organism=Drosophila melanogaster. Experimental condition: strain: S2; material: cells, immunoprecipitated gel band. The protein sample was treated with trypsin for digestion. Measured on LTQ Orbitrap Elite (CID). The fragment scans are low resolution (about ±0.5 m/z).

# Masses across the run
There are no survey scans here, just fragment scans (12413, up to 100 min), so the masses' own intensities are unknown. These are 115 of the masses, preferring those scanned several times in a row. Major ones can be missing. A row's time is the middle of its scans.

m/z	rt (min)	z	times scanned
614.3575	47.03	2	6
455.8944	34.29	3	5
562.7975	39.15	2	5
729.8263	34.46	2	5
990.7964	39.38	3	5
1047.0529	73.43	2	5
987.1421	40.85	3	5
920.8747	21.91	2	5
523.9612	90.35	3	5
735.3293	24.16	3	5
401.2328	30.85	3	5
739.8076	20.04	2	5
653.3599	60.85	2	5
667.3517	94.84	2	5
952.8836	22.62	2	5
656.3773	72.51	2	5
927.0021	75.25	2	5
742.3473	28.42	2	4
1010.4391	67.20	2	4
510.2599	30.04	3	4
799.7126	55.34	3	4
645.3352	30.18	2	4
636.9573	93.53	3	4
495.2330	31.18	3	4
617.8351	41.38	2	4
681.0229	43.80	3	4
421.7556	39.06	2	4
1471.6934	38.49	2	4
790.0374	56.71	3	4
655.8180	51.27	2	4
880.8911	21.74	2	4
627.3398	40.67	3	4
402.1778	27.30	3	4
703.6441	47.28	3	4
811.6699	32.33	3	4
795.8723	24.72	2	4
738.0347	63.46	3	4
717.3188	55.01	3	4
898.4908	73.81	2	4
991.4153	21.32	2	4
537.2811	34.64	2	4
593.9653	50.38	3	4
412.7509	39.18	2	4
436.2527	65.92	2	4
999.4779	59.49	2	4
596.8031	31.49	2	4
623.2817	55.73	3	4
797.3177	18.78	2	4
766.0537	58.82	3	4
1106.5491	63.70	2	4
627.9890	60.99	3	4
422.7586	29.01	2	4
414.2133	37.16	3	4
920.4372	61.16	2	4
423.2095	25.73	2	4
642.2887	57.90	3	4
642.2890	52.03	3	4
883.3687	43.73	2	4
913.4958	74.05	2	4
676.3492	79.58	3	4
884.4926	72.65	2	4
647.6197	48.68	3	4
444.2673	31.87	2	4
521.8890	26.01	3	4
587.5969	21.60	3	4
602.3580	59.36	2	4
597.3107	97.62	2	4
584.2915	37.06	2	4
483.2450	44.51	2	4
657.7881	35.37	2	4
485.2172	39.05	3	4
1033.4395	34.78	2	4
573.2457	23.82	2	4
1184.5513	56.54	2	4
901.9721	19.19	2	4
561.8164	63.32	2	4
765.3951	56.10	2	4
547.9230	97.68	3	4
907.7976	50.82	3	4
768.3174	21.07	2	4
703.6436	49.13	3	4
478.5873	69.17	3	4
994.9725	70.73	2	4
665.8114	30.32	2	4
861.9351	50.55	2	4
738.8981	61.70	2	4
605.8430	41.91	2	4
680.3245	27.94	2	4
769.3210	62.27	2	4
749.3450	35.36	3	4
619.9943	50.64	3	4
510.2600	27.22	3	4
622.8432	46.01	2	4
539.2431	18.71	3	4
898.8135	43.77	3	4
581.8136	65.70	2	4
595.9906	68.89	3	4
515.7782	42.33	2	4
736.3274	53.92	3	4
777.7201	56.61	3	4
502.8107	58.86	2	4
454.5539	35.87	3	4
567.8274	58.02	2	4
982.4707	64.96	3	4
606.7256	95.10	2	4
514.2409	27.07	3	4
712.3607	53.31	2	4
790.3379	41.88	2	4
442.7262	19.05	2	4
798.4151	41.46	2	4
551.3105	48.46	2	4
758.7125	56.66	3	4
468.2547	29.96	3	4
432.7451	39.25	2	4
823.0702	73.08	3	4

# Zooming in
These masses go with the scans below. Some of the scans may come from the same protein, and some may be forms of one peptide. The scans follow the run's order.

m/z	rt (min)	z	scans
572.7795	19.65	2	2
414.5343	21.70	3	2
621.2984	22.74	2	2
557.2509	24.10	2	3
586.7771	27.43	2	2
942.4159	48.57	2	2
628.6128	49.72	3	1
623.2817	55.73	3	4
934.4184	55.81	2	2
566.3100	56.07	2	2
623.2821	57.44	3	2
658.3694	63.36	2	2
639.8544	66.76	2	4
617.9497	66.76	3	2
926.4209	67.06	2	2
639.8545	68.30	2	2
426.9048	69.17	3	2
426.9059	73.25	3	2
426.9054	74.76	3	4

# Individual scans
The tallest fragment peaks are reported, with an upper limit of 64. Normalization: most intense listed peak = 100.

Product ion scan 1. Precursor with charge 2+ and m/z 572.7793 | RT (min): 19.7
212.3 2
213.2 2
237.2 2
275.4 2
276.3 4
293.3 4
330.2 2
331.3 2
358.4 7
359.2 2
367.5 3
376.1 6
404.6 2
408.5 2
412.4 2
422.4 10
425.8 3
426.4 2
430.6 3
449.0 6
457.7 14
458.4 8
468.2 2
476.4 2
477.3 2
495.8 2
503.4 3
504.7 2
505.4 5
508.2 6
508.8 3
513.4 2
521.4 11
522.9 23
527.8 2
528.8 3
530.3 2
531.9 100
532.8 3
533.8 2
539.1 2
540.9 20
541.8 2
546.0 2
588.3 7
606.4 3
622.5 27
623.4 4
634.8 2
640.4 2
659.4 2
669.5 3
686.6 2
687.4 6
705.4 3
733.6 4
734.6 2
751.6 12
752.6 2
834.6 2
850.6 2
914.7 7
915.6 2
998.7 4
Proposed peptide: ETYETVM(ox)KK
P(correct): 0.99
From: Period circadian protein (per, P07663)
Peak identities:
212.3 2 unassigned
213.2 2 b2-H2O
237.2 2 unassigned
275.4 2 y2
276.3 4 unassigned
293.3 4 unassigned
330.2 2 unassigned
331.3 2 unassigned
358.4 7 unassigned
359.2 2 unassigned
367.5 3 unassigned
376.1 6 unassigned
404.6 2 unassigned
408.5 2 unassigned
412.4 2 unassigned
422.4 10 y3
425.8 3 unassigned
426.4 2 unassigned
430.6 3 unassigned
449.0 6 unassigned
457.7 14 y7++
458.4 8 unassigned
468.2 2 unassigned
476.4 2 unassigned
477.3 2 unassigned
495.8 2 unassigned
503.4 3 unassigned
504.7 2 unassigned
505.4 5 b4-H2O
508.2 6 unassigned
508.8 3 unassigned
513.4 2 unassigned
521.4 11 y4
522.9 23 unassigned
527.8 2 unassigned
528.8 3 unassigned
530.3 2 unassigned
531.9 100 unassigned
532.8 3 unassigned
533.8 2 unassigned
539.1 2 unassigned
540.9 20 unassigned
541.8 2 unassigned
546.0 2 unassigned
588.3 7 unassigned
606.4 3 b5-H2O
622.5 27 y5
623.4 4 y5 isotope
634.8 2 unassigned
640.4 2 unassigned
659.4 2 unassigned
669.5 3 unassigned
686.6 2 unassigned
687.4 6 unassigned
705.4 3 b6-H2O
733.6 4 y6-H2O
734.6 2 unassigned
751.6 12 y6
752.6 2 y6 isotope
834.6 2 unassigned
850.6 2 unassigned
914.7 7 y7
915.6 2 y7 isotope
998.7 4 unassigned

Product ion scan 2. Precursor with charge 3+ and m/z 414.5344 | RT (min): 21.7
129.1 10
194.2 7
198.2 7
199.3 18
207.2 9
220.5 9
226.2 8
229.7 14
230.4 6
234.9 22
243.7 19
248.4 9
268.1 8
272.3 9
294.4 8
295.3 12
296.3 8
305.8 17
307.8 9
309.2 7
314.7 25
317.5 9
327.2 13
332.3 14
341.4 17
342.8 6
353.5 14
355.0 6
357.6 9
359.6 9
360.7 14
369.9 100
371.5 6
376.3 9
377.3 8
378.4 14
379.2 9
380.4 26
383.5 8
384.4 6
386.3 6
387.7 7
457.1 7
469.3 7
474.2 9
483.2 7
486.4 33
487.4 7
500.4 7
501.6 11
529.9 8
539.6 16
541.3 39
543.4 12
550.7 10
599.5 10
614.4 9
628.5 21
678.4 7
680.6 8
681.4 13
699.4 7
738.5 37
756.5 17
Proposed peptide: KGQTAGASFC(cam)SK
P(correct): 0.55
Could also be: something unlisted, probability 0.45
From: Period circadian protein (per, P07663), if the peptide is right
Peak identities:
129.1 10 unassigned
194.2 7 unassigned
198.2 7 unassigned
199.3 18 unassigned
207.2 9 unassigned
220.5 9 unassigned
226.2 8 unassigned
229.7 14 unassigned
230.4 6 unassigned
234.9 22 unassigned
243.7 19 b5++
248.4 9 unassigned
268.1 8 unassigned
272.3 9 b6++
294.4 8 unassigned
295.3 12 unassigned
296.3 8 unassigned
305.8 17 unassigned
307.8 9 b7++
309.2 7 unassigned
314.7 25 unassigned
317.5 9 unassigned
327.2 13 unassigned
332.3 14 unassigned
341.4 17 unassigned
342.8 6 unassigned
353.5 14 unassigned
355.0 6 unassigned
357.6 9 unassigned
359.6 9 unassigned
360.7 14 unassigned
369.9 100 y7-H2O++
371.5 6 unassigned
376.3 9 unassigned
377.3 8 unassigned
378.4 14 unassigned
379.2 9 unassigned
380.4 26 unassigned
383.5 8 unassigned
384.4 6 unassigned
386.3 6 unassigned
387.7 7 unassigned
457.1 7 unassigned
469.3 7 b5-NH3
474.2 9 unassigned
483.2 7 unassigned
486.4 33 b5
487.4 7 b5 isotope
500.4 7 unassigned
501.6 11 unassigned
529.9 8 unassigned
539.6 16 unassigned
541.3 39 y4
543.4 12 b6
550.7 10 unassigned
599.5 10 unassigned
614.4 9 b7
628.5 21 y5
678.4 7 unassigned
680.6 8 unassigned
681.4 13 unassigned
699.4 7 y6
738.5 37 unassigned
756.5 17 y7

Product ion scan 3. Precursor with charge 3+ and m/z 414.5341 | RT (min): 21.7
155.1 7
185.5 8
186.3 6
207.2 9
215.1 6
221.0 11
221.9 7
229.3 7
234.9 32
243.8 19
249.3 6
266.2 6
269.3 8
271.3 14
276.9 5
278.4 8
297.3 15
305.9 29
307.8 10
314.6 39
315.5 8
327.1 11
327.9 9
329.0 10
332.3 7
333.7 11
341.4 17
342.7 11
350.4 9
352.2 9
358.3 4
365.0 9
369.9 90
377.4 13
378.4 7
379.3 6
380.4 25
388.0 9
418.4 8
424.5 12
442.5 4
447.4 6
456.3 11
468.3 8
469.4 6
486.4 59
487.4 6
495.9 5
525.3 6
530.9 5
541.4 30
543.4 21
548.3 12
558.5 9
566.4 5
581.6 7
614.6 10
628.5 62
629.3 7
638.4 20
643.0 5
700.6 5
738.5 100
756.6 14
Proposed peptide: KGQTAGASFC(cam)SK
P(correct): 0.98
From: Period circadian protein (per, P07663)
Peak identities:
155.1 7 unassigned
185.5 8 unassigned
186.3 6 unassigned
207.2 9 unassigned
215.1 6 unassigned
221.0 11 unassigned
221.9 7 unassigned
229.3 7 unassigned
234.9 32 unassigned
243.8 19 b5++
249.3 6 unassigned
266.2 6 unassigned
269.3 8 unassigned
271.3 14 y4++
276.9 5 unassigned
278.4 8 unassigned
297.3 15 b3-NH3
305.9 29 unassigned
307.8 10 b7++
314.6 39 unassigned
315.5 8 unassigned
327.1 11 unassigned
327.9 9 unassigned
329.0 10 unassigned
332.3 7 unassigned
333.7 11 unassigned
341.4 17 y6-H2O++
342.7 11 unassigned
350.4 9 y6++
352.2 9 unassigned
358.3 4 unassigned
365.0 9 unassigned
369.9 90 y7-H2O++
377.4 13 unassigned
378.4 7 unassigned
379.3 6 unassigned
380.4 25 unassigned
388.0 9 unassigned
418.4 8 unassigned
424.5 12 unassigned
442.5 4 unassigned
447.4 6 unassigned
456.3 11 unassigned
468.3 8 unassigned
469.4 6 unassigned
486.4 59 b5
487.4 6 b5 isotope
495.9 5 unassigned
525.3 6 unassigned
530.9 5 unassigned
541.4 30 y4
543.4 21 b6
548.3 12 unassigned
558.5 9 unassigned
566.4 5 unassigned
581.6 7 unassigned
614.6 10 unassigned
628.5 62 y5
629.3 7 y5 isotope
638.4 20 unassigned
643.0 5 unassigned
700.6 5 unassigned
738.5 100 unassigned
756.6 14 y7

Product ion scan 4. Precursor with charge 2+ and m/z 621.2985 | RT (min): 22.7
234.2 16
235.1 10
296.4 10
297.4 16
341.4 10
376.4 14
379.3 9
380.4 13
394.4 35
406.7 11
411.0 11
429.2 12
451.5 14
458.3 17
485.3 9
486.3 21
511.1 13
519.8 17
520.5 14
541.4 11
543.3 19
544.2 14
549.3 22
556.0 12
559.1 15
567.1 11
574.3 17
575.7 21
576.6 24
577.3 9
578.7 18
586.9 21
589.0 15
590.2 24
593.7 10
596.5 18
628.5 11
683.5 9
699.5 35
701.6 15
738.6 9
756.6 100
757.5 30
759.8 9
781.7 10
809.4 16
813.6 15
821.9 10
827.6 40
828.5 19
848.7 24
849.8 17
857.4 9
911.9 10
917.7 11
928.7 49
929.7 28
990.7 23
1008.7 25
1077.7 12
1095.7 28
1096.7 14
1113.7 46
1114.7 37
Same neutral mass as scan 3, at another charge. Recurring here: scan 3's b5, y4, y5 and y7.
Proposed peptide: KGQTAGASFC(cam)SK
P(correct): 0.99
From: Period circadian protein (per, P07663)
Peak identities:
234.2 16 y2
235.1 10 unassigned
296.4 10 b3-H2O
297.4 16 b3-NH3
341.4 10 unassigned
376.4 14 y3-H2O
379.3 9 unassigned
380.4 13 unassigned
394.4 35 y3
406.7 11 unassigned
411.0 11 unassigned
429.2 12 unassigned
451.5 14 unassigned
458.3 17 unassigned
485.3 9 unassigned
486.3 21 b5
511.1 13 unassigned
519.8 17 unassigned
520.5 14 unassigned
541.4 11 y4
543.3 19 unassigned
544.2 14 unassigned
549.3 22 unassigned
556.0 12 unassigned
559.1 15 unassigned
567.1 11 unassigned
574.3 17 unassigned
575.7 21 unassigned
576.6 24 unassigned
577.3 9 unassigned
578.7 18 unassigned
586.9 21 unassigned
589.0 15 unassigned
590.2 24 unassigned
593.7 10 unassigned
596.5 18 b7-H2O
628.5 11 y5
683.5 9 b8-H2O
699.5 35 y6
701.6 15 b8
738.6 9 unassigned
756.6 100 y7
757.5 30 y7 isotope
759.8 9 unassigned
781.7 10 unassigned
809.4 16 unassigned
813.6 15 unassigned
821.9 10 unassigned
827.6 40 y8
828.5 19 y8 isotope
848.7 24 b9
849.8 17 unassigned
857.4 9 unassigned
911.9 10 unassigned
917.7 11 unassigned
928.7 49 y9
929.7 28 y9 isotope
990.7 23 b10-H2O
1008.7 25 b10
1077.7 12 b11-H2O
1095.7 28 b11
1096.7 14 b11 isotope
1113.7 46 y11
1114.7 37 y11 isotope

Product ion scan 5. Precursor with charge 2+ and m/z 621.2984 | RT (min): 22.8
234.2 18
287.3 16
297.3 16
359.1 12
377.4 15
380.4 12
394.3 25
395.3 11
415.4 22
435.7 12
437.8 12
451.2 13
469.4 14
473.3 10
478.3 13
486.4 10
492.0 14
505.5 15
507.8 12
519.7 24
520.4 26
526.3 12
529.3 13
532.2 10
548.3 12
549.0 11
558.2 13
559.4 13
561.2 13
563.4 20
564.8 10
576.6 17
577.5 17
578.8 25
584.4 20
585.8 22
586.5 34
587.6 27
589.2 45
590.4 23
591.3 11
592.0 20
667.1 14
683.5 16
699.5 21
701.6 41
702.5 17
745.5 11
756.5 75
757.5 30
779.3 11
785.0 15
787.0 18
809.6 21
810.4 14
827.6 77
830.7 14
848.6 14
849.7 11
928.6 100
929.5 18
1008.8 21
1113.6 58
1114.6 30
Same precursor as scan 4 and at about the same time. Shared peaks include scan 4's b10, y2, y3, y6, y7, y8, y9 and y11.
Proposed peptide: KGQTAGASFC(cam)SK
P(correct): 0.99
From: Period circadian protein (per, P07663)
Peak identities:
234.2 18 y2
287.3 16 unassigned
297.3 16 b3-NH3
359.1 12 unassigned
377.4 15 unassigned
380.4 12 unassigned
394.3 25 y3
395.3 11 unassigned
415.4 22 b4
435.7 12 unassigned
437.8 12 unassigned
451.2 13 unassigned
469.4 14 b5-NH3
473.3 10 unassigned
478.3 13 unassigned
486.4 10 b5
492.0 14 unassigned
505.5 15 unassigned
507.8 12 unassigned
519.7 24 unassigned
520.4 26 unassigned
526.3 12 unassigned
529.3 13 unassigned
532.2 10 unassigned
548.3 12 unassigned
549.0 11 unassigned
558.2 13 unassigned
559.4 13 unassigned
561.2 13 unassigned
563.4 20 unassigned
564.8 10 unassigned
576.6 17 unassigned
577.5 17 unassigned
578.8 25 unassigned
584.4 20 unassigned
585.8 22 unassigned
586.5 34 unassigned
587.6 27 unassigned
589.2 45 unassigned
590.4 23 unassigned
591.3 11 unassigned
592.0 20 unassigned
667.1 14 unassigned
683.5 16 b8-H2O
699.5 21 y6
701.6 41 b8
702.5 17 b8 isotope
745.5 11 unassigned
756.5 75 y7
757.5 30 y7 isotope
779.3 11 unassigned
785.0 15 unassigned
787.0 18 unassigned
809.6 21 unassigned
810.4 14 unassigned
827.6 77 y8
830.7 14 unassigned
848.6 14 b9
849.7 11 unassigned
928.6 100 y9
929.5 18 y9 isotope
1008.8 21 b10
1113.6 58 y11
1114.6 30 y11 isotope

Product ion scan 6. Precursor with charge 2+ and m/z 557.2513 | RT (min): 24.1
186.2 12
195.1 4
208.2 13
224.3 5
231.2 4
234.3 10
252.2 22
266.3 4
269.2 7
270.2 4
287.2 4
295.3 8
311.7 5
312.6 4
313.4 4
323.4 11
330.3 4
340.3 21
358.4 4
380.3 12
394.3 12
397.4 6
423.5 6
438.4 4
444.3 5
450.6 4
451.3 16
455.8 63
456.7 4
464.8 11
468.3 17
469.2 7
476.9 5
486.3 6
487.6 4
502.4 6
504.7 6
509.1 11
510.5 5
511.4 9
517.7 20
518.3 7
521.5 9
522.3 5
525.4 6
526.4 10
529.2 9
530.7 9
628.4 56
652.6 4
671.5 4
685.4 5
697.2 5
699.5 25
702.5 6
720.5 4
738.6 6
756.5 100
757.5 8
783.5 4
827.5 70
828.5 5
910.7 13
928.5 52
Against scan 3, this peptide measures about 128.09 Da lighter. Recurring here: that scan's y5 and y7. Moved by the same mass: that scan's b5 to 358.4 (b4 here).
Proposed peptide: GQTAGASFC(cam)SK
P(correct): 0.99
From: Period circadian protein (per, P07663)
Peak identities:
186.2 12 b2
195.1 4 unassigned
208.2 13 unassigned
224.3 5 unassigned
231.2 4 unassigned
234.3 10 y2
252.2 22 unassigned
266.3 4 unassigned
269.2 7 b3-H2O
270.2 4 unassigned
287.2 4 b3
295.3 8 unassigned
311.7 5 unassigned
312.6 4 unassigned
313.4 4 unassigned
323.4 11 unassigned
330.3 4 a4
340.3 21 b4-H2O
358.4 4 b4
380.3 12 unassigned
394.3 12 y3
397.4 6 b5-H2O
423.5 6 unassigned
438.4 4 unassigned
444.3 5 unassigned
450.6 4 unassigned
451.3 16 unassigned
455.8 63 y9-H2O++
456.7 4 unassigned
464.8 11 y9++
468.3 17 b6-H2O
469.2 7 unassigned
476.9 5 unassigned
486.3 6 b6
487.6 4 unassigned
502.4 6 unassigned
504.7 6 unassigned
509.1 11 unassigned
510.5 5 unassigned
511.4 9 unassigned
517.7 20 unassigned
518.3 7 unassigned
521.5 9 unassigned
522.3 5 unassigned
525.4 6 unassigned
526.4 10 unassigned
529.2 9 y10++
530.7 9 unassigned
628.4 56 y5
652.6 4 unassigned
671.5 4 unassigned
685.4 5 unassigned
697.2 5 unassigned
699.5 25 y6
702.5 6 b8-H2O
720.5 4 b8
738.6 6 unassigned
756.5 100 y7
757.5 8 y7 isotope
783.5 4 unassigned
827.5 70 y8
828.5 5 y8 isotope
910.7 13 unassigned
928.5 52 y9

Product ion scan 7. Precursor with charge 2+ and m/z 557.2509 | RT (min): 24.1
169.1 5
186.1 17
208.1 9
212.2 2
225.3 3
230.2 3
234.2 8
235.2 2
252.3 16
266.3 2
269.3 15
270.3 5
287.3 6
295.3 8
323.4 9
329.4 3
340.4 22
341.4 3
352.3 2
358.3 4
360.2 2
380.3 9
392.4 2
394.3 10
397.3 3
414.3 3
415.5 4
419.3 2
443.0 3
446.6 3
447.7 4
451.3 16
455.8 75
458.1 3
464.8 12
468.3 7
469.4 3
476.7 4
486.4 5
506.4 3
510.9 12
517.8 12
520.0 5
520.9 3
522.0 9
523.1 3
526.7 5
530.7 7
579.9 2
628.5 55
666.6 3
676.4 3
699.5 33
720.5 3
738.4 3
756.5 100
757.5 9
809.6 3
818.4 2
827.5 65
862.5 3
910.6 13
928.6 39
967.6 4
The same precursor as scan 6 and at about the same time. Recurring here: that scan's y2, y3, y5, y6, y7, y8, y9 and y9++.
Proposed peptide: GQTAGASFC(cam)SK
P(correct): 0.99
From: Period circadian protein (per, P07663)
Peak identities:
169.1 5 unassigned
186.1 17 b2
208.1 9 unassigned
212.2 2 unassigned
225.3 3 unassigned
230.2 3 unassigned
234.2 8 y2
235.2 2 unassigned
252.3 16 unassigned
266.3 2 unassigned
269.3 15 b3-H2O
270.3 5 unassigned
287.3 6 b3
295.3 8 unassigned
323.4 9 unassigned
329.4 3 unassigned
340.4 22 b4-H2O
341.4 3 unassigned
352.3 2 unassigned
358.3 4 b4
360.2 2 unassigned
380.3 9 unassigned
392.4 2 unassigned
394.3 10 y3
397.3 3 b5-H2O
414.3 3 y8++
415.5 4 unassigned
419.3 2 unassigned
443.0 3 unassigned
446.6 3 unassigned
447.7 4 unassigned
451.3 16 unassigned
455.8 75 y9-H2O++
458.1 3 unassigned
464.8 12 y9++
468.3 7 b6-H2O
469.4 3 unassigned
476.7 4 unassigned
486.4 5 b6
506.4 3 unassigned
510.9 12 unassigned
517.8 12 unassigned
520.0 5 unassigned
520.9 3 unassigned
522.0 9 unassigned
523.1 3 unassigned
526.7 5 unassigned
530.7 7 unassigned
579.9 2 unassigned
628.5 55 y5
666.6 3 unassigned
676.4 3 unassigned
699.5 33 y6
720.5 3 b8
738.4 3 y7-H2O
756.5 100 y7
757.5 9 y7 isotope
809.6 3 y8-H2O
818.4 2 unassigned
827.5 65 y8
862.5 3 b9-H2O
910.6 13 y9-H2O
928.6 39 y9
967.6 4 b10

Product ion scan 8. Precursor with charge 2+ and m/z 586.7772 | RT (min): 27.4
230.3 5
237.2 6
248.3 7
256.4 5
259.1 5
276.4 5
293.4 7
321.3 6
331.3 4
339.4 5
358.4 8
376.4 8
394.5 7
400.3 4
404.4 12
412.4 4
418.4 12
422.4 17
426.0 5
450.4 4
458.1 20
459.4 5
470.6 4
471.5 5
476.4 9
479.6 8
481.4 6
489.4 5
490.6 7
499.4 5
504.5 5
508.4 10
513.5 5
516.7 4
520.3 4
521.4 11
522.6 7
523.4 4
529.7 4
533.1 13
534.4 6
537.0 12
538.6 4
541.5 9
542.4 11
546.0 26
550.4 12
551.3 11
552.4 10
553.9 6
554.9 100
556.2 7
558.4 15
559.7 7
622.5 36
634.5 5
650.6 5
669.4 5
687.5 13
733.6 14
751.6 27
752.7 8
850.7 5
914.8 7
Against scan 1, this peptide measures about 28.00 Da heavier. Recurring here: that scan's y3, y4, y5, y6 and y7++.
Proposed peptide: (fo)-ETYETVM(ox)KK
P(correct): 0.60
Could also be: ET(fo)YETVM(ox)KK, probability 0.30
From: Period circadian protein (per, P07663)
Peak identities for the first candidate:
230.3 5 unassigned
237.2 6 unassigned
248.3 7 unassigned
256.4 5 unassigned
259.1 5 b2
276.4 5 unassigned
293.4 7 unassigned
321.3 6 unassigned
331.3 4 unassigned
339.4 5 unassigned
358.4 8 unassigned
376.4 8 y6++
394.5 7 unassigned
400.3 4 unassigned
404.4 12 unassigned
412.4 4 unassigned
418.4 12 unassigned
422.4 17 y3
426.0 5 unassigned
450.4 4 unassigned
458.1 20 y7++
459.4 5 unassigned
470.6 4 unassigned
471.5 5 unassigned
476.4 9 unassigned
479.6 8 unassigned
481.4 6 unassigned
489.4 5 unassigned
490.6 7 unassigned
499.4 5 unassigned
504.5 5 unassigned
508.4 10 y8++
513.5 5 unassigned
516.7 4 unassigned
520.3 4 unassigned
521.4 11 y4
522.6 7 unassigned
523.4 4 unassigned
529.7 4 unassigned
533.1 13 unassigned
534.4 6 unassigned
537.0 12 unassigned
538.6 4 unassigned
541.5 9 unassigned
542.4 11 unassigned
546.0 26 unassigned
550.4 12 unassigned
551.3 11 b4
552.4 10 unassigned
553.9 6 unassigned
554.9 100 unassigned
556.2 7 unassigned
558.4 15 unassigned
559.7 7 unassigned
622.5 36 y5
634.5 5 unassigned
650.6 5 unassigned
669.4 5 unassigned
687.5 13 unassigned
733.6 14 unassigned
751.6 27 y6
752.7 8 y6 isotope
850.7 5 unassigned
914.8 7 unassigned

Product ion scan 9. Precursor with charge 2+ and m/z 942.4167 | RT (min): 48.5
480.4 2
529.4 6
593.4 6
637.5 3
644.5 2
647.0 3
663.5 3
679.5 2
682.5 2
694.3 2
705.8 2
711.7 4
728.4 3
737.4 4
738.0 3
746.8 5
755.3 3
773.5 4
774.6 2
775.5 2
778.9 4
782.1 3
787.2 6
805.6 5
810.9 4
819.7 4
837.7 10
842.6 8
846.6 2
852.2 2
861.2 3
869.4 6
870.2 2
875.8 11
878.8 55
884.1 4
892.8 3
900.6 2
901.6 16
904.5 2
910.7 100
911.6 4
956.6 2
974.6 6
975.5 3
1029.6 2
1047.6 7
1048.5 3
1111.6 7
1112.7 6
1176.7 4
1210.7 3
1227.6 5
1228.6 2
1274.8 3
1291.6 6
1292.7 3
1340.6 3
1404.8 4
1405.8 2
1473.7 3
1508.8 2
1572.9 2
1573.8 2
Proposed peptide: SIM(ox)DFYHHEDLSVM(ox)K
P(correct): 0.99
From: Period circadian protein (per, P07663)
Peak identities:
480.4 2 y4
529.4 6 unassigned
593.4 6 y5
637.5 3 unassigned
644.5 2 unassigned
647.0 3 unassigned
663.5 3 unassigned
679.5 2 unassigned
682.5 2 unassigned
694.3 2 unassigned
705.8 2 unassigned
711.7 4 unassigned
728.4 3 unassigned
737.4 4 unassigned
738.0 3 unassigned
746.8 5 unassigned
755.3 3 b6-H2O
773.5 4 b6
774.6 2 b6 isotope
775.5 2 unassigned
778.9 4 unassigned
782.1 3 unassigned
787.2 6 unassigned
805.6 5 unassigned
810.9 4 unassigned
819.7 4 y7-H2O
837.7 10 y7
842.6 8 y13++
846.6 2 unassigned
852.2 2 unassigned
861.2 3 unassigned
869.4 6 unassigned
870.2 2 unassigned
875.8 11 unassigned
878.8 55 unassigned
884.1 4 unassigned
892.8 3 unassigned
900.6 2 unassigned
901.6 16 unassigned
904.5 2 unassigned
910.7 100 b7
911.6 4 b7 isotope
956.6 2 y8-H2O
974.6 6 y8
975.5 3 y8 isotope
1029.6 2 b8-H2O
1047.6 7 b8
1048.5 3 b8 isotope
1111.6 7 y9
1112.7 6 y9 isotope
1176.7 4 b9
1210.7 3 unassigned
1227.6 5 unassigned
1228.6 2 unassigned
1274.8 3 y10
1291.6 6 b10
1292.7 3 b10 isotope
1340.6 3 unassigned
1404.8 4 unassigned
1405.8 2 unassigned
1473.7 3 b12-H2O
1508.8 2 unassigned
1572.9 2 b13-H2O
1573.8 2 unassigned

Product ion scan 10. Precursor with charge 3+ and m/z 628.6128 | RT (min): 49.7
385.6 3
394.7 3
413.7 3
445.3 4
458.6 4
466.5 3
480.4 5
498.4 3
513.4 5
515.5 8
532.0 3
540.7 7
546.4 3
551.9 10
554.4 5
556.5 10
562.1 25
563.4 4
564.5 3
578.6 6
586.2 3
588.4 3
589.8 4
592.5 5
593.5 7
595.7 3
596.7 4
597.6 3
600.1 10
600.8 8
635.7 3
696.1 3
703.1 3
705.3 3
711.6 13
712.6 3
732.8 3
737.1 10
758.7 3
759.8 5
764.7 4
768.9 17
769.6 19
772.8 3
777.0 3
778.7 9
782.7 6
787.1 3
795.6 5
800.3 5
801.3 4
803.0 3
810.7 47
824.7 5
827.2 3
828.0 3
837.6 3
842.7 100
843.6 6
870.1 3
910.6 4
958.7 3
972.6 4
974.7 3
Proposed peptide: SIM(ox)DFYHHEDLSVM(ox)K
P(correct): 0.99
From: Period circadian protein (per, P07663)
Peak identities:
385.6 3 unassigned
394.7 3 unassigned
413.7 3 unassigned
445.3 4 unassigned
458.6 4 unassigned
466.5 3 unassigned
480.4 5 unassigned
498.4 3 unassigned
513.4 5 unassigned
515.5 8 unassigned
532.0 3 unassigned
540.7 7 unassigned
546.4 3 unassigned
551.9 10 unassigned
554.4 5 unassigned
556.5 10 y9++
562.1 25 y13+++
563.4 4 unassigned
564.5 3 unassigned
578.6 6 unassigned
586.2 3 unassigned
588.4 3 unassigned
589.8 4 unassigned
592.5 5 unassigned
593.5 7 y5
595.7 3 unassigned
596.7 4 unassigned
597.6 3 unassigned
600.1 10 y14+++
600.8 8 unassigned
635.7 3 unassigned
696.1 3 unassigned
703.1 3 unassigned
705.3 3 unassigned
711.6 13 y11++
712.6 3 unassigned
732.8 3 unassigned
737.1 10 unassigned
758.7 3 unassigned
759.8 5 unassigned
764.7 4 unassigned
768.9 17 y12++
769.6 19 unassigned
772.8 3 unassigned
777.0 3 unassigned
778.7 9 unassigned
782.7 6 unassigned
787.1 3 unassigned
795.6 5 unassigned
800.3 5 unassigned
801.3 4 unassigned
803.0 3 unassigned
810.7 47 unassigned
824.7 5 unassigned
827.2 3 unassigned
828.0 3 unassigned
837.6 3 unassigned
842.7 100 y13++
843.6 6 unassigned
870.1 3 unassigned
910.6 4 unassigned
958.7 3 unassigned
972.6 4 unassigned
974.7 3 unassigned

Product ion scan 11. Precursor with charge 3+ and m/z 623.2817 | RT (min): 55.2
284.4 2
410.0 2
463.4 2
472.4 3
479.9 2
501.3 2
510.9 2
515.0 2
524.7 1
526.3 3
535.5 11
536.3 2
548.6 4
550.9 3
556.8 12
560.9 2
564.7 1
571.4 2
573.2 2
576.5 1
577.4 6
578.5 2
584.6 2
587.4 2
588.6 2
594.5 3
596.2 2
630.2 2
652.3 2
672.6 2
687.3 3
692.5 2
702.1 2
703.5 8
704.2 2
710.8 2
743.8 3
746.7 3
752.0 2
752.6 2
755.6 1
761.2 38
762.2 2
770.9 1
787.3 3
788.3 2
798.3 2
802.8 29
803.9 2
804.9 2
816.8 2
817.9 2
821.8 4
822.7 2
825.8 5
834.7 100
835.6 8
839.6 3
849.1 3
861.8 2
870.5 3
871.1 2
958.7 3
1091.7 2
Against scan 10, this peptide measures about 15.99 Da lighter. Moved by the same mass, divided by the ion's charge: scan 10's y5 to 577.4, y9++ to 548.6, y12++ to 761.2, y13++ to 834.7, y13+++ to 556.8.
Proposed peptide: SIM(ox)DFYHHEDLSVMK
P(correct): 0.99
From: Period circadian protein (per, P07663)
Peak identities:
284.4 2 unassigned
410.0 2 unassigned
463.4 2 unassigned
472.4 3 unassigned
479.9 2 unassigned
501.3 2 unassigned
510.9 2 unassigned
515.0 2 unassigned
524.7 1 unassigned
526.3 3 unassigned
535.5 11 unassigned
536.3 2 unassigned
548.6 4 y9++
550.9 3 unassigned
556.8 12 y13+++
560.9 2 unassigned
564.7 1 unassigned
571.4 2 unassigned
573.2 2 unassigned
576.5 1 unassigned
577.4 6 y5
578.5 2 y5 isotope
584.6 2 unassigned
587.4 2 unassigned
588.6 2 unassigned
594.5 3 unassigned
596.2 2 unassigned
630.2 2 unassigned
652.3 2 unassigned
672.6 2 unassigned
687.3 3 unassigned
692.5 2 y6
702.1 2 unassigned
703.5 8 unassigned
704.2 2 unassigned
710.8 2 unassigned
743.8 3 unassigned
746.7 3 b12++
752.0 2 unassigned
752.6 2 unassigned
755.6 1 unassigned
761.2 38 y12++
762.2 2 unassigned
770.9 1 unassigned
787.3 3 unassigned
788.3 2 unassigned
798.3 2 unassigned
802.8 29 unassigned
803.9 2 unassigned
804.9 2 unassigned
816.8 2 unassigned
817.9 2 unassigned
821.8 4 unassigned
822.7 2 unassigned
825.8 5 unassigned
834.7 100 y13++
835.6 8 unassigned
839.6 3 unassigned
849.1 3 unassigned
861.8 2 unassigned
870.5 3 unassigned
871.1 2 unassigned
958.7 3 y8
1091.7 2 unassigned

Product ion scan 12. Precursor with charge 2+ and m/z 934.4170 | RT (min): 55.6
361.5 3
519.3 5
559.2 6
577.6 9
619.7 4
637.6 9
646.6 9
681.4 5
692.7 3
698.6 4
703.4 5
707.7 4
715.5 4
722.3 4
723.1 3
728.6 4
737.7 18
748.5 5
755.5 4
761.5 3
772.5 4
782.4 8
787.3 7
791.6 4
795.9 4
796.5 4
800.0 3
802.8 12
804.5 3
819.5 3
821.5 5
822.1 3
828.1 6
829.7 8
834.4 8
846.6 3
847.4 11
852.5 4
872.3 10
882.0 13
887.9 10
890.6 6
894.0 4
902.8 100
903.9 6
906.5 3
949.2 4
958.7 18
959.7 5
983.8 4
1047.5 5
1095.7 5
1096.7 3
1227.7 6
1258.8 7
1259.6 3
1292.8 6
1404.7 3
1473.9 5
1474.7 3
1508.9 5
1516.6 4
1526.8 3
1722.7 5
The same neutral mass as scan 11, in a different charge state and at about the same time. Recurring here: that scan's y5, y6 and y8.
Proposed peptide: SIM(ox)DFYHHEDLSVMK
P(correct): 0.99
From: Period circadian protein (per, P07663)
Peak identities:
361.5 3 unassigned
519.3 5 unassigned
559.2 6 unassigned
577.6 9 y5
619.7 4 unassigned
637.6 9 b10-H2O++
646.6 9 b10++
681.4 5 unassigned
692.7 3 y6
698.6 4 unassigned
703.4 5 unassigned
707.7 4 unassigned
715.5 4 unassigned
722.3 4 unassigned
723.1 3 unassigned
728.6 4 unassigned
737.7 18 b12-H2O++
748.5 5 unassigned
755.5 4 b6-H2O
761.5 3 unassigned
772.5 4 unassigned
782.4 8 unassigned
787.3 7 unassigned
791.6 4 unassigned
795.9 4 unassigned
796.5 4 unassigned
800.0 3 unassigned
802.8 12 unassigned
804.5 3 y7-NH3
819.5 3 unassigned
821.5 5 y7
822.1 3 unassigned
828.1 6 unassigned
829.7 8 unassigned
834.4 8 unassigned
846.6 3 unassigned
847.4 11 unassigned
852.5 4 unassigned
872.3 10 unassigned
882.0 13 y14-H2O++
887.9 10 unassigned
890.6 6 unassigned
894.0 4 unassigned
902.8 100 unassigned
903.9 6 unassigned
906.5 3 unassigned
949.2 4 unassigned
958.7 18 y8
959.7 5 y8 isotope
983.8 4 unassigned
1047.5 5 b8
1095.7 5 y9
1096.7 3 y9 isotope
1227.7 6 unassigned
1258.8 7 y10
1259.6 3 unassigned
1292.8 6 unassigned
1404.7 3 b11
1473.9 5 b12-H2O
1474.7 3 b12-H2O isotope
1508.9 5 unassigned
1516.6 4 unassigned
1526.8 3 unassigned
1722.7 5 unassigned

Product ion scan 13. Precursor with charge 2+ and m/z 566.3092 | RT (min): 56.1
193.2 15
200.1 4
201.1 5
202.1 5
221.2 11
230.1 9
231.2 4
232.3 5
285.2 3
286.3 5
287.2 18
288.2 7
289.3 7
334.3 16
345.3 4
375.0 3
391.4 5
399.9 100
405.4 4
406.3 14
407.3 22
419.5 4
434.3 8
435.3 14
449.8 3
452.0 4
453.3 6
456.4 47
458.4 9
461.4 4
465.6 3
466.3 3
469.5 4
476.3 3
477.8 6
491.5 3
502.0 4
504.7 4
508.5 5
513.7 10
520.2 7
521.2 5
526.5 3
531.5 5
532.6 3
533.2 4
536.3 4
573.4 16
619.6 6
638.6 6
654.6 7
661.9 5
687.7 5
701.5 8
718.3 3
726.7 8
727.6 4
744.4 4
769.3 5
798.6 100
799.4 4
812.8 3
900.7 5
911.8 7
Proposed peptide: GYLPQDLIGR
P(correct): 0.99
From: Period circadian protein (per, P07663)
Peak identities:
193.2 15 a2
200.1 4 unassigned
201.1 5 unassigned
202.1 5 unassigned
221.2 11 b2
230.1 9 unassigned
231.2 4 unassigned
232.3 5 y2
285.2 3 unassigned
286.3 5 unassigned
287.2 18 y5++
288.2 7 unassigned
289.3 7 unassigned
334.3 16 b3
345.3 4 y3
375.0 3 unassigned
391.4 5 unassigned
399.9 100 y7++
405.4 4 unassigned
406.3 14 unassigned
407.3 22 unassigned
419.5 4 unassigned
434.3 8 unassigned
435.3 14 unassigned
449.8 3 unassigned
452.0 4 unassigned
453.3 6 unassigned
456.4 47 y8++
458.4 9 y4
461.4 4 unassigned
465.6 3 unassigned
466.3 3 unassigned
469.5 4 unassigned
476.3 3 unassigned
477.8 6 unassigned
491.5 3 unassigned
502.0 4 unassigned
504.7 4 unassigned
508.5 5 unassigned
513.7 10 unassigned
520.2 7 unassigned
521.2 5 unassigned
526.5 3 unassigned
531.5 5 unassigned
532.6 3 unassigned
533.2 4 unassigned
536.3 4 unassigned
573.4 16 y5
619.6 6 unassigned
638.6 6 unassigned
654.6 7 unassigned
661.9 5 unassigned
687.7 5 unassigned
701.5 8 y6
718.3 3 unassigned
726.7 8 unassigned
727.6 4 unassigned
744.4 4 unassigned
769.3 5 unassigned
798.6 100 y7
799.4 4 unassigned
812.8 3 unassigned
900.7 5 unassigned
911.8 7 unassigned

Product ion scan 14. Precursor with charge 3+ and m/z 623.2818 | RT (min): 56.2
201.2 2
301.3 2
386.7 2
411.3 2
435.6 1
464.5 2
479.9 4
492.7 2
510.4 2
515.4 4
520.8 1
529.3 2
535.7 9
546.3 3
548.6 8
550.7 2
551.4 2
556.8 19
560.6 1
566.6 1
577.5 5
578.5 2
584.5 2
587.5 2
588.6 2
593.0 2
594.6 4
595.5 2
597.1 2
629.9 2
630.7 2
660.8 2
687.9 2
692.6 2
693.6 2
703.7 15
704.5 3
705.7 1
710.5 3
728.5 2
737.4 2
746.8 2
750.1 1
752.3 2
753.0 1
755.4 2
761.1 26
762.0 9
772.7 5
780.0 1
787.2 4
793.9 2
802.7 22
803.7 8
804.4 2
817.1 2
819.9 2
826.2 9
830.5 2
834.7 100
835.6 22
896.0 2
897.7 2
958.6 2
The same precursor as scan 11. Recurring here: that scan's y5, y8, y12++, y13++ and y13+++.
Proposed peptide: SIM(ox)DFYHHEDLSVMK
P(correct): 0.99
From: Period circadian protein (per, P07663)
Peak identities:
201.2 2 unassigned
301.3 2 unassigned
386.7 2 unassigned
411.3 2 unassigned
435.6 1 unassigned
464.5 2 unassigned
479.9 4 y8++
492.7 2 unassigned
510.4 2 unassigned
515.4 4 unassigned
520.8 1 unassigned
529.3 2 unassigned
535.7 9 unassigned
546.3 3 unassigned
548.6 8 unassigned
550.7 2 unassigned
551.4 2 unassigned
556.8 19 y13+++
560.6 1 unassigned
566.6 1 unassigned
577.5 5 y5
578.5 2 y5 isotope
584.5 2 unassigned
587.5 2 unassigned
588.6 2 unassigned
593.0 2 unassigned
594.6 4 unassigned
595.5 2 unassigned
597.1 2 unassigned
629.9 2 y10++
630.7 2 unassigned
660.8 2 unassigned
687.9 2 unassigned
692.6 2 unassigned
693.6 2 unassigned
703.7 15 y11++
704.5 3 unassigned
705.7 1 unassigned
710.5 3 unassigned
728.5 2 unassigned
737.4 2 unassigned
746.8 2 unassigned
750.1 1 unassigned
752.3 2 unassigned
753.0 1 unassigned
755.4 2 unassigned
761.1 26 y12++
762.0 9 unassigned
772.7 5 unassigned
780.0 1 unassigned
787.2 4 unassigned
793.9 2 unassigned
802.7 22 unassigned
803.7 8 unassigned
804.4 2 unassigned
817.1 2 unassigned
819.9 2 unassigned
826.2 9 unassigned
830.5 2 unassigned
834.7 100 y13++
835.6 22 unassigned
896.0 2 unassigned
897.7 2 unassigned
958.6 2 y8

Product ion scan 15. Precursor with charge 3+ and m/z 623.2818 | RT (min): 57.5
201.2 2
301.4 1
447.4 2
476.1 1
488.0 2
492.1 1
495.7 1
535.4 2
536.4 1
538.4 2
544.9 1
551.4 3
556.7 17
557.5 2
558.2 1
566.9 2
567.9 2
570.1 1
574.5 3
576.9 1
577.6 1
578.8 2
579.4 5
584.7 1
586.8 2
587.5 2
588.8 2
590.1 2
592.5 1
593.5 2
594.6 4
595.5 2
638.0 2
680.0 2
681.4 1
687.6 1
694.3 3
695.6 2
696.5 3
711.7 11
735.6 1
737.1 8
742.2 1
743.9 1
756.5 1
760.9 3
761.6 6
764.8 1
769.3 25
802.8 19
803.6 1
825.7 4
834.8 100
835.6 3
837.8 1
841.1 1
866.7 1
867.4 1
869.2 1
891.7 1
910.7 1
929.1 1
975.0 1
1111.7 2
Compared with scan 10, this peptide measures about 15.99 Da lighter. Recurring here: that scan's y11++ and y12++. Shifted by that mass, divided by the ion's charge: that scan's y13++ to 834.8.
Proposed peptide: SIMDFYHHEDLSVM(ox)K
P(correct): 0.98
From: Period circadian protein (per, P07663)
Peak identities:
201.2 2 unassigned
301.4 1 unassigned
447.4 2 unassigned
476.1 1 unassigned
488.0 2 y8++
492.1 1 unassigned
495.7 1 unassigned
535.4 2 unassigned
536.4 1 unassigned
538.4 2 unassigned
544.9 1 unassigned
551.4 3 unassigned
556.7 17 y9++ or y13+++
557.5 2 unassigned
558.2 1 unassigned
566.9 2 unassigned
567.9 2 unassigned
570.1 1 unassigned
574.5 3 unassigned
576.9 1 unassigned
577.6 1 unassigned
578.8 2 unassigned
579.4 5 unassigned
584.7 1 unassigned
586.8 2 unassigned
587.5 2 unassigned
588.8 2 unassigned
590.1 2 unassigned
592.5 1 unassigned
593.5 2 unassigned
594.6 4 unassigned
595.5 2 unassigned
638.0 2 y10++
680.0 2 unassigned
681.4 1 unassigned
687.6 1 unassigned
694.3 3 unassigned
695.6 2 unassigned
696.5 3 unassigned
711.7 11 y11++
735.6 1 unassigned
737.1 8 unassigned
742.2 1 unassigned
743.9 1 unassigned
756.5 1 unassigned
760.9 3 unassigned
761.6 6 unassigned
764.8 1 unassigned
769.3 25 y12++
802.8 19 unassigned
803.6 1 unassigned
825.7 4 y13-H2O++
834.8 100 y13++
835.6 3 unassigned
837.8 1 unassigned
841.1 1 unassigned
866.7 1 unassigned
867.4 1 unassigned
869.2 1 unassigned
891.7 1 unassigned
910.7 1 unassigned
929.1 1 unassigned
975.0 1 unassigned
1111.7 2 unassigned

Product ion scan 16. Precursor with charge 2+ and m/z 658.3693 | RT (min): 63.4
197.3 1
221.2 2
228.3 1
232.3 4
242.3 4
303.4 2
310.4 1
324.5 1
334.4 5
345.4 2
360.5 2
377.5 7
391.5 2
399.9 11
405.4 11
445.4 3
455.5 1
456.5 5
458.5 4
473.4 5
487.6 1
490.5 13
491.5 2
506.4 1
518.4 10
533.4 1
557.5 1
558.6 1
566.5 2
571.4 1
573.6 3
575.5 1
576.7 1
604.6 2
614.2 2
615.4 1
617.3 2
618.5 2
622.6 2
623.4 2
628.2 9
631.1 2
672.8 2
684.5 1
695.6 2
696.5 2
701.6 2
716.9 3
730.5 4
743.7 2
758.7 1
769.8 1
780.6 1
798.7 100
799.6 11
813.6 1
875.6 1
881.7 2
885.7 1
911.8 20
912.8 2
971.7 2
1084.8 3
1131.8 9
Compared with scan 13, the neutral mass is about 184.12 Da heavier. Recurring here: scan 13's y2, y4, y5, y7, y7++ and y8++. Shifted by that mass: scan 13's b2 to 405.4 (b4 here), b3 to 518.4 (b5 here).
Proposed peptide: ALGYLPQDLIGR
P(correct): 0.99
From: Period circadian protein (per, P07663)
Peak identities:
197.3 1 unassigned
221.2 2 unassigned
228.3 1 unassigned
232.3 4 y2
242.3 4 b3
303.4 2 unassigned
310.4 1 unassigned
324.5 1 unassigned
334.4 5 unassigned
345.4 2 unassigned
360.5 2 unassigned
377.5 7 a4
391.5 2 unassigned
399.9 11 y7++
405.4 11 b4
445.4 3 unassigned
455.5 1 unassigned
456.5 5 y8++
458.5 4 y4
473.4 5 unassigned
487.6 1 unassigned
490.5 13 a5
491.5 2 unassigned
506.4 1 unassigned
518.4 10 b5
533.4 1 unassigned
557.5 1 unassigned
558.6 1 unassigned
566.5 2 unassigned
571.4 1 unassigned
573.6 3 y5
575.5 1 unassigned
576.7 1 unassigned
604.6 2 unassigned
614.2 2 y11-H2O++
615.4 1 unassigned
617.3 2 unassigned
618.5 2 unassigned
622.6 2 unassigned
623.4 2 unassigned
628.2 9 unassigned
631.1 2 unassigned
672.8 2 unassigned
684.5 1 unassigned
695.6 2 unassigned
696.5 2 unassigned
701.6 2 unassigned
716.9 3 unassigned
730.5 4 unassigned
743.7 2 unassigned
758.7 1 unassigned
769.8 1 unassigned
780.6 1 unassigned
798.7 100 y7
799.6 11 y7 isotope
813.6 1 unassigned
875.6 1 unassigned
881.7 2 unassigned
885.7 1 unassigned
911.8 20 y8
912.8 2 y8 isotope
971.7 2 b9
1084.8 3 b10
1131.8 9 y10

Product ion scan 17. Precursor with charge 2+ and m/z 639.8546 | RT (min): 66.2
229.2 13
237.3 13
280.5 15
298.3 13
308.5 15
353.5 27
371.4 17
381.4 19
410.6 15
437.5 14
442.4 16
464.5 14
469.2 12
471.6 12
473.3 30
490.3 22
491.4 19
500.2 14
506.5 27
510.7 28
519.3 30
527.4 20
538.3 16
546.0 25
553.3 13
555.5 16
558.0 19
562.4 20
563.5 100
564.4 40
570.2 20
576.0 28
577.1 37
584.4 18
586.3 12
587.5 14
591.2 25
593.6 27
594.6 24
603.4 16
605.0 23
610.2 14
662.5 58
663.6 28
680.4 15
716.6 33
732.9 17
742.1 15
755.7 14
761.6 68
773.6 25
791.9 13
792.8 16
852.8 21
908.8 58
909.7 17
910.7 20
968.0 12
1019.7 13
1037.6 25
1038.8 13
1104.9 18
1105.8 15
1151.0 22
Proposed peptide: KLEFVVGH(cam)HR
P(correct): 0.50
Could also be: KLEFVVGHH(cam)R, probability 0.20; something unlisted, probability 0.30
From: Period circadian protein (per, P07663), if the peptide is right
Peak identities for the first candidate:
229.2 13 unassigned
237.3 13 unassigned
280.5 15 unassigned
298.3 13 unassigned
308.5 15 unassigned
353.5 27 b3-H2O
371.4 17 b3
381.4 19 y6++
410.6 15 unassigned
437.5 14 unassigned
442.4 16 unassigned
464.5 14 unassigned
469.2 12 unassigned
471.6 12 unassigned
473.3 30 unassigned
490.3 22 unassigned
491.4 19 unassigned
500.2 14 unassigned
506.5 27 y3
510.7 28 unassigned
519.3 30 y8++
527.4 20 unassigned
538.3 16 unassigned
546.0 25 unassigned
553.3 13 unassigned
555.5 16 unassigned
558.0 19 unassigned
562.4 20 unassigned
563.5 100 y4
564.4 40 y4 isotope
570.2 20 unassigned
576.0 28 y9++
577.1 37 unassigned
584.4 18 unassigned
586.3 12 unassigned
587.5 14 unassigned
591.2 25 unassigned
593.6 27 unassigned
594.6 24 unassigned
603.4 16 unassigned
605.0 23 unassigned
610.2 14 unassigned
662.5 58 y5
663.6 28 y5 isotope
680.4 15 unassigned
716.6 33 b6
732.9 17 unassigned
742.1 15 unassigned
755.7 14 unassigned
761.6 68 y6
773.6 25 b7
791.9 13 unassigned
792.8 16 unassigned
852.8 21 unassigned
908.8 58 y7
909.7 17 y7 isotope
910.7 20 unassigned
968.0 12 unassigned
1019.7 13 unassigned
1037.6 25 y8
1038.8 13 y8 isotope
1104.9 18 b9
1105.8 15 b9 isotope
1151.0 22 unassigned

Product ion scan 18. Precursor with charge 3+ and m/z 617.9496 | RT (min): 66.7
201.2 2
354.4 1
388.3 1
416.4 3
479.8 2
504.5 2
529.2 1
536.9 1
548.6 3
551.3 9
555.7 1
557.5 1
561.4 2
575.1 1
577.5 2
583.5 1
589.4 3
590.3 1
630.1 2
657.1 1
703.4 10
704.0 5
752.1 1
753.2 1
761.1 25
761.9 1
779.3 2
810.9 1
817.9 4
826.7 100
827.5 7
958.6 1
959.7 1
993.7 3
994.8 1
Relative to scan 11, the neutral mass is about 16.00 Da lighter. The peaks in common include that scan's y5, y9++ and y12++. Shifted by that mass, divided by the ion's charge: that scan's y13++ to 826.7, y13+++ to 551.3.
Proposed peptide: SIMDFYHHEDLSVMK
P(correct): 0.99
From: Period circadian protein (per, P07663)
Peak identities:
201.2 2 unassigned
354.4 1 unassigned
388.3 1 unassigned
416.4 3 unassigned
479.8 2 y8++
504.5 2 unassigned
529.2 1 unassigned
536.9 1 unassigned
548.6 3 y9++
551.3 9 y13+++
555.7 1 unassigned
557.5 1 unassigned
561.4 2 unassigned
575.1 1 unassigned
577.5 2 y5
583.5 1 unassigned
589.4 3 y14+++
590.3 1 unassigned
630.1 2 unassigned
657.1 1 unassigned
703.4 10 y11++
704.0 5 unassigned
752.1 1 unassigned
753.2 1 unassigned
761.1 25 y12++
761.9 1 unassigned
779.3 2 unassigned
810.9 1 unassigned
817.9 4 unassigned
826.7 100 y13++
827.5 7 unassigned
958.6 1 unassigned
959.7 1 unassigned
993.7 3 unassigned
994.8 1 unassigned

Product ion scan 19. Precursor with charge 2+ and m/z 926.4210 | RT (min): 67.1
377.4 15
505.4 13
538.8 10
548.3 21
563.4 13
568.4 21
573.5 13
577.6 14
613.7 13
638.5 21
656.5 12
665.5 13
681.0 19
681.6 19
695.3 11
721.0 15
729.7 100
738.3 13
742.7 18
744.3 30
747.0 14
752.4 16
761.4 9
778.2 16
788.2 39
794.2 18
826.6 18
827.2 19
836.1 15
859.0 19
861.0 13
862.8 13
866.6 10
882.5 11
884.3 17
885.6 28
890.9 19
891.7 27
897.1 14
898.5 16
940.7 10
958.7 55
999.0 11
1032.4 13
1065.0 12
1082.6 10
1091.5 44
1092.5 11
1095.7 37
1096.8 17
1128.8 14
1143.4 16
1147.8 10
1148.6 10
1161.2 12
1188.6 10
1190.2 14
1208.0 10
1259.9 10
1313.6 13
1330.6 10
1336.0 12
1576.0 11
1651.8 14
Compared with scan 12, the neutral mass is about 15.99 Da lighter. The peaks in common include scan 12's y8 and y9. Shifted by that mass, divided by the ion's charge: scan 12's b10++ to 638.5.
Proposed peptide: SIMDFYHHEDLSVMK
P(correct): 0.99
From: Period circadian protein (per, P07663)
Peak identities:
377.4 15 y3
505.4 13 unassigned
538.8 10 unassigned
548.3 21 y9++
563.4 13 unassigned
568.4 21 unassigned
573.5 13 unassigned
577.6 14 unassigned
613.7 13 unassigned
638.5 21 b10++
656.5 12 unassigned
665.5 13 unassigned
681.0 19 unassigned
681.6 19 unassigned
695.3 11 unassigned
721.0 15 unassigned
729.7 100 unassigned
738.3 13 unassigned
742.7 18 unassigned
744.3 30 unassigned
747.0 14 unassigned
752.4 16 unassigned
761.4 9 unassigned
778.2 16 unassigned
788.2 39 b13++
794.2 18 unassigned
826.6 18 y13++
827.2 19 unassigned
836.1 15 unassigned
859.0 19 unassigned
861.0 13 unassigned
862.8 13 unassigned
866.6 10 unassigned
882.5 11 unassigned
884.3 17 unassigned
885.6 28 unassigned
890.9 19 unassigned
891.7 27 unassigned
897.1 14 unassigned
898.5 16 unassigned
940.7 10 unassigned
958.7 55 y8
999.0 11 unassigned
1032.4 13 unassigned
1065.0 12 unassigned
1082.6 10 unassigned
1091.5 44 unassigned
1092.5 11 unassigned
1095.7 37 y9
1096.8 17 y9 isotope
1128.8 14 unassigned
1143.4 16 unassigned
1147.8 10 unassigned
1148.6 10 unassigned
1161.2 12 unassigned
1188.6 10 unassigned
1190.2 14 unassigned
1208.0 10 unassigned
1259.9 10 unassigned
1313.6 13 unassigned
1330.6 10 unassigned
1336.0 12 unassigned
1576.0 11 unassigned
1651.8 14 y13

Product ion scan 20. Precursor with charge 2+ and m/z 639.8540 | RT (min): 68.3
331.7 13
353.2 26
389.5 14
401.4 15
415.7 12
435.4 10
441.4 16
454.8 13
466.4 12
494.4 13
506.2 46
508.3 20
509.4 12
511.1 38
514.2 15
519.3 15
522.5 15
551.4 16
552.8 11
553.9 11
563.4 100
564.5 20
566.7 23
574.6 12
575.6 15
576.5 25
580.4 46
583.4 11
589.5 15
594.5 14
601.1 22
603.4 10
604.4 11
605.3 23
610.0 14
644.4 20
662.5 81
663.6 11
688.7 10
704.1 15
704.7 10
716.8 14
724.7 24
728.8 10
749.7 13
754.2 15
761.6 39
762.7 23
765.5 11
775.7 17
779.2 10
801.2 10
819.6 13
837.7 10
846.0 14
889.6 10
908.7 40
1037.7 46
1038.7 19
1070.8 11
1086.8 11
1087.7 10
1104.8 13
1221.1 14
Proposed peptide: KLEFVVGH(cam)HR
P(correct): 0.45
Could also be: KLEFVVGHH(cam)R, probability 0.30; something unlisted, probability 0.25
From: Period circadian protein (per, P07663), if the peptide is right
Peak identities for the first candidate:
331.7 13 unassigned
353.2 26 unassigned
389.5 14 unassigned
401.4 15 unassigned
415.7 12 unassigned
435.4 10 unassigned
441.4 16 unassigned
454.8 13 unassigned
466.4 12 unassigned
494.4 13 unassigned
506.2 46 y3
508.3 20 unassigned
509.4 12 unassigned
511.1 38 unassigned
514.2 15 unassigned
519.3 15 unassigned
522.5 15 unassigned
551.4 16 unassigned
552.8 11 unassigned
553.9 11 unassigned
563.4 100 y4
564.5 20 y4 isotope
566.7 23 unassigned
574.6 12 unassigned
575.6 15 unassigned
576.5 25 unassigned
580.4 46 unassigned
583.4 11 unassigned
589.5 15 a5
594.5 14 unassigned
601.1 22 unassigned
603.4 10 unassigned
604.4 11 unassigned
605.3 23 unassigned
610.0 14 unassigned
644.4 20 unassigned
662.5 81 y5
663.6 11 y5 isotope
688.7 10 unassigned
704.1 15 unassigned
704.7 10 unassigned
716.8 14 unassigned
724.7 24 unassigned
728.8 10 unassigned
749.7 13 unassigned
754.2 15 unassigned
761.6 39 y6
762.7 23 y6 isotope
765.5 11 unassigned
775.7 17 unassigned
779.2 10 unassigned
801.2 10 unassigned
819.6 13 unassigned
837.7 10 unassigned
846.0 14 unassigned
889.6 10 unassigned
908.7 40 y7
1037.7 46 y8
1038.7 19 y8 isotope
1070.8 11 unassigned
1086.8 11 b9-H2O
1087.7 10 unassigned
1104.8 13 b9
1221.1 14 unassigned

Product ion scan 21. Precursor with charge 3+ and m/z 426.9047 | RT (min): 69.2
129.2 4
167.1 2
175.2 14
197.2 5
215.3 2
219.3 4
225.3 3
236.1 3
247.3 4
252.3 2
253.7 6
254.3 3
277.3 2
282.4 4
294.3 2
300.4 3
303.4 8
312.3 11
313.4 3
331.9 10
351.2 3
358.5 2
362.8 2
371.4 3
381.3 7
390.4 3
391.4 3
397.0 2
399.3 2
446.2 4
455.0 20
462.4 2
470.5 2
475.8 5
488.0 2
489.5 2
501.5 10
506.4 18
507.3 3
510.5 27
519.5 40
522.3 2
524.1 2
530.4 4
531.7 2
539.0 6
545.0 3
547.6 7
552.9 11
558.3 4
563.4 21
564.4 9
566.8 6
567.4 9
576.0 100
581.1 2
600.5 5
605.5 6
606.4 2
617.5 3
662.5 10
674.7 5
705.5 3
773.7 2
Proposed peptide: KLEFVVGH(cam)HR
P(correct): 0.60
Could also be: KLEFVVGHH(cam)R, probability 0.15; something unlisted, probability 0.25
From: Period circadian protein (per, P07663), if the peptide is right
Peak identities for the first candidate:
129.2 4 unassigned
167.1 2 unassigned
175.2 14 y1
197.2 5 unassigned
215.3 2 unassigned
219.3 4 unassigned
225.3 3 b2-NH3
236.1 3 unassigned
247.3 4 unassigned
252.3 2 unassigned
253.7 6 unassigned
254.3 3 unassigned
277.3 2 unassigned
282.4 4 unassigned
294.3 2 unassigned
300.4 3 unassigned
303.4 8 unassigned
312.3 11 y2
313.4 3 unassigned
331.9 10 y5++
351.2 3 unassigned
358.5 2 unassigned
362.8 2 unassigned
371.4 3 b3
381.3 7 y6++
390.4 3 unassigned
391.4 3 unassigned
397.0 2 unassigned
399.3 2 unassigned
446.2 4 unassigned
455.0 20 y7++
462.4 2 unassigned
470.5 2 unassigned
475.8 5 unassigned
488.0 2 unassigned
489.5 2 unassigned
501.5 10 unassigned
506.4 18 y3
507.3 3 y3 isotope
510.5 27 y8-H2O++
519.5 40 y8++
522.3 2 unassigned
524.1 2 unassigned
530.4 4 unassigned
531.7 2 unassigned
539.0 6 unassigned
545.0 3 unassigned
547.6 7 unassigned
552.9 11 b9++
558.3 4 unassigned
563.4 21 y4
564.4 9 y4 isotope
566.8 6 unassigned
567.4 9 unassigned
576.0 100 y9++
581.1 2 unassigned
600.5 5 unassigned
605.5 6 unassigned
606.4 2 unassigned
617.5 3 b5
662.5 10 y5
674.7 5 unassigned
705.5 3 unassigned
773.7 2 b7

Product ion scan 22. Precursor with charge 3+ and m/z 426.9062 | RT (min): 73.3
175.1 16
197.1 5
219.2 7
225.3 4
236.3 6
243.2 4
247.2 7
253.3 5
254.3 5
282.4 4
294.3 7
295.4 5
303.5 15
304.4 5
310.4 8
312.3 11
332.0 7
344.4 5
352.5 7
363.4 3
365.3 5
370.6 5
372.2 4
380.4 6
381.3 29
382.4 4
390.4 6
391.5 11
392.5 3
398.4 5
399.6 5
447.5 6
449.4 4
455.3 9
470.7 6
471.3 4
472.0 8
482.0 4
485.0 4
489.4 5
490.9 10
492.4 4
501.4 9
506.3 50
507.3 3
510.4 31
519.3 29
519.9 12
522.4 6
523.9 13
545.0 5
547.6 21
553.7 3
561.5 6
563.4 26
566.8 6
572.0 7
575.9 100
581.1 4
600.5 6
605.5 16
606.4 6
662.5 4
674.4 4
Proposed peptide: KLE(cam)FVVGHHR
P(correct): 0.35
Could also be: KLEFVVGH(cam)HR, probability 0.25; (cam)-KLEFVVGHHR, probability 0.05; something unlisted, probability 0.35
From: Period circadian protein (per, P07663), if the peptide is right
Peak identities for the first candidate:
175.1 16 y1
197.1 5 unassigned
219.2 7 unassigned
225.3 4 unassigned
236.3 6 unassigned
243.2 4 unassigned
247.2 7 unassigned
253.3 5 unassigned
254.3 5 unassigned
282.4 4 unassigned
294.3 7 unassigned
295.4 5 unassigned
303.5 15 y5++
304.4 5 unassigned
310.4 8 unassigned
312.3 11 y2
332.0 7 unassigned
344.4 5 unassigned
352.5 7 unassigned
363.4 3 unassigned
365.3 5 unassigned
370.6 5 unassigned
372.2 4 unassigned
380.4 6 unassigned
381.3 29 unassigned
382.4 4 unassigned
390.4 6 unassigned
391.5 11 unassigned
392.5 3 unassigned
398.4 5 unassigned
399.6 5 unassigned
447.5 6 unassigned
449.4 4 y3
455.3 9 unassigned
470.7 6 unassigned
471.3 4 unassigned
472.0 8 unassigned
482.0 4 unassigned
485.0 4 unassigned
489.4 5 unassigned
490.9 10 unassigned
492.4 4 unassigned
501.4 9 unassigned
506.3 50 y4
507.3 3 y4 isotope
510.4 31 y8-H2O++
519.3 29 y8++
519.9 12 unassigned
522.4 6 unassigned
523.9 13 unassigned
545.0 5 unassigned
547.6 21 unassigned
553.7 3 unassigned
561.5 6 unassigned
563.4 26 unassigned
566.8 6 unassigned
572.0 7 unassigned
575.9 100 y9++
581.1 4 unassigned
600.5 6 unassigned
605.5 16 y5
606.4 6 y5 isotope
662.5 4 unassigned
674.4 4 b5

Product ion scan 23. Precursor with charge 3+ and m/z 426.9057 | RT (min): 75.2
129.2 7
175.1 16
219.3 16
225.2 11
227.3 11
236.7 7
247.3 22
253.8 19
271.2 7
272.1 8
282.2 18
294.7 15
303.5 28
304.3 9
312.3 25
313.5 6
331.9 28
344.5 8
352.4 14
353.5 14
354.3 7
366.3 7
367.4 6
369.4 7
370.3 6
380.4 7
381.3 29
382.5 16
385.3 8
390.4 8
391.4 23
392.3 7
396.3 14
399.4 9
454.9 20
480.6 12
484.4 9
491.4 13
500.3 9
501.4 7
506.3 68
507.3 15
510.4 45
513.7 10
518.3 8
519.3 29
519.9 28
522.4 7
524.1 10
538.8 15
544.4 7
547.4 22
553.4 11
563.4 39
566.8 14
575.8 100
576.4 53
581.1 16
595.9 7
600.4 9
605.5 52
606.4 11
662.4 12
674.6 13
Proposed peptide: not identified

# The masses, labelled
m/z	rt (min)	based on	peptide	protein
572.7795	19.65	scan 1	ETYETVM(ox)KK	per
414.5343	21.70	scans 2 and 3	KGQTAGASFC(cam)SK	per
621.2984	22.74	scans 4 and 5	KGQTAGASFC(cam)SK	per
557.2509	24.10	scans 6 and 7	GQTAGASFC(cam)SK	per
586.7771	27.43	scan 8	(fo)-ETYETVM(ox)KK (site uncertain)	per
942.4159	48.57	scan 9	SIM(ox)DFYHHEDLSVM(ox)K	per
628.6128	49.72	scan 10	SIM(ox)DFYHHEDLSVM(ox)K	per
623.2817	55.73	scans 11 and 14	SIM(ox)DFYHHEDLSVMK	per
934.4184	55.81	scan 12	SIM(ox)DFYHHEDLSVMK	per
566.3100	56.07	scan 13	GYLPQDLIGR	per
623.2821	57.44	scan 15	SIMDFYHHEDLSVM(ox)K	per
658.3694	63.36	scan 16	ALGYLPQDLIGR	per
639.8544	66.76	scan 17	KLEFVVGH(cam)HR (uncertain)	per, if the peptide is right
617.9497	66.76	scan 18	SIMDFYHHEDLSVMK	per
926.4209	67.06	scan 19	SIMDFYHHEDLSVMK	per
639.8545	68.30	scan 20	KLEFVVGH(cam)HR (only a guess)	per, if the peptide is right
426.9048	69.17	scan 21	KLEFVVGH(cam)HR (uncertain)	per, if the peptide is right
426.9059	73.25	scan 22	KLE(cam)FVVGHHR (only a guess)	per, if the peptide is right
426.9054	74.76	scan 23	unassigned	-

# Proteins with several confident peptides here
- Scans 1, 3, 4, 5, 6, 7, 8, 9, 10, 11, 12, 13, 14, 15, 16, 18 and 19: 6 peptides of Period circadian protein (per, P07663). These scans cover residues 411-457 of its 1224 residues. Scans 2, 17, 20, 21 and 22 may belong here too.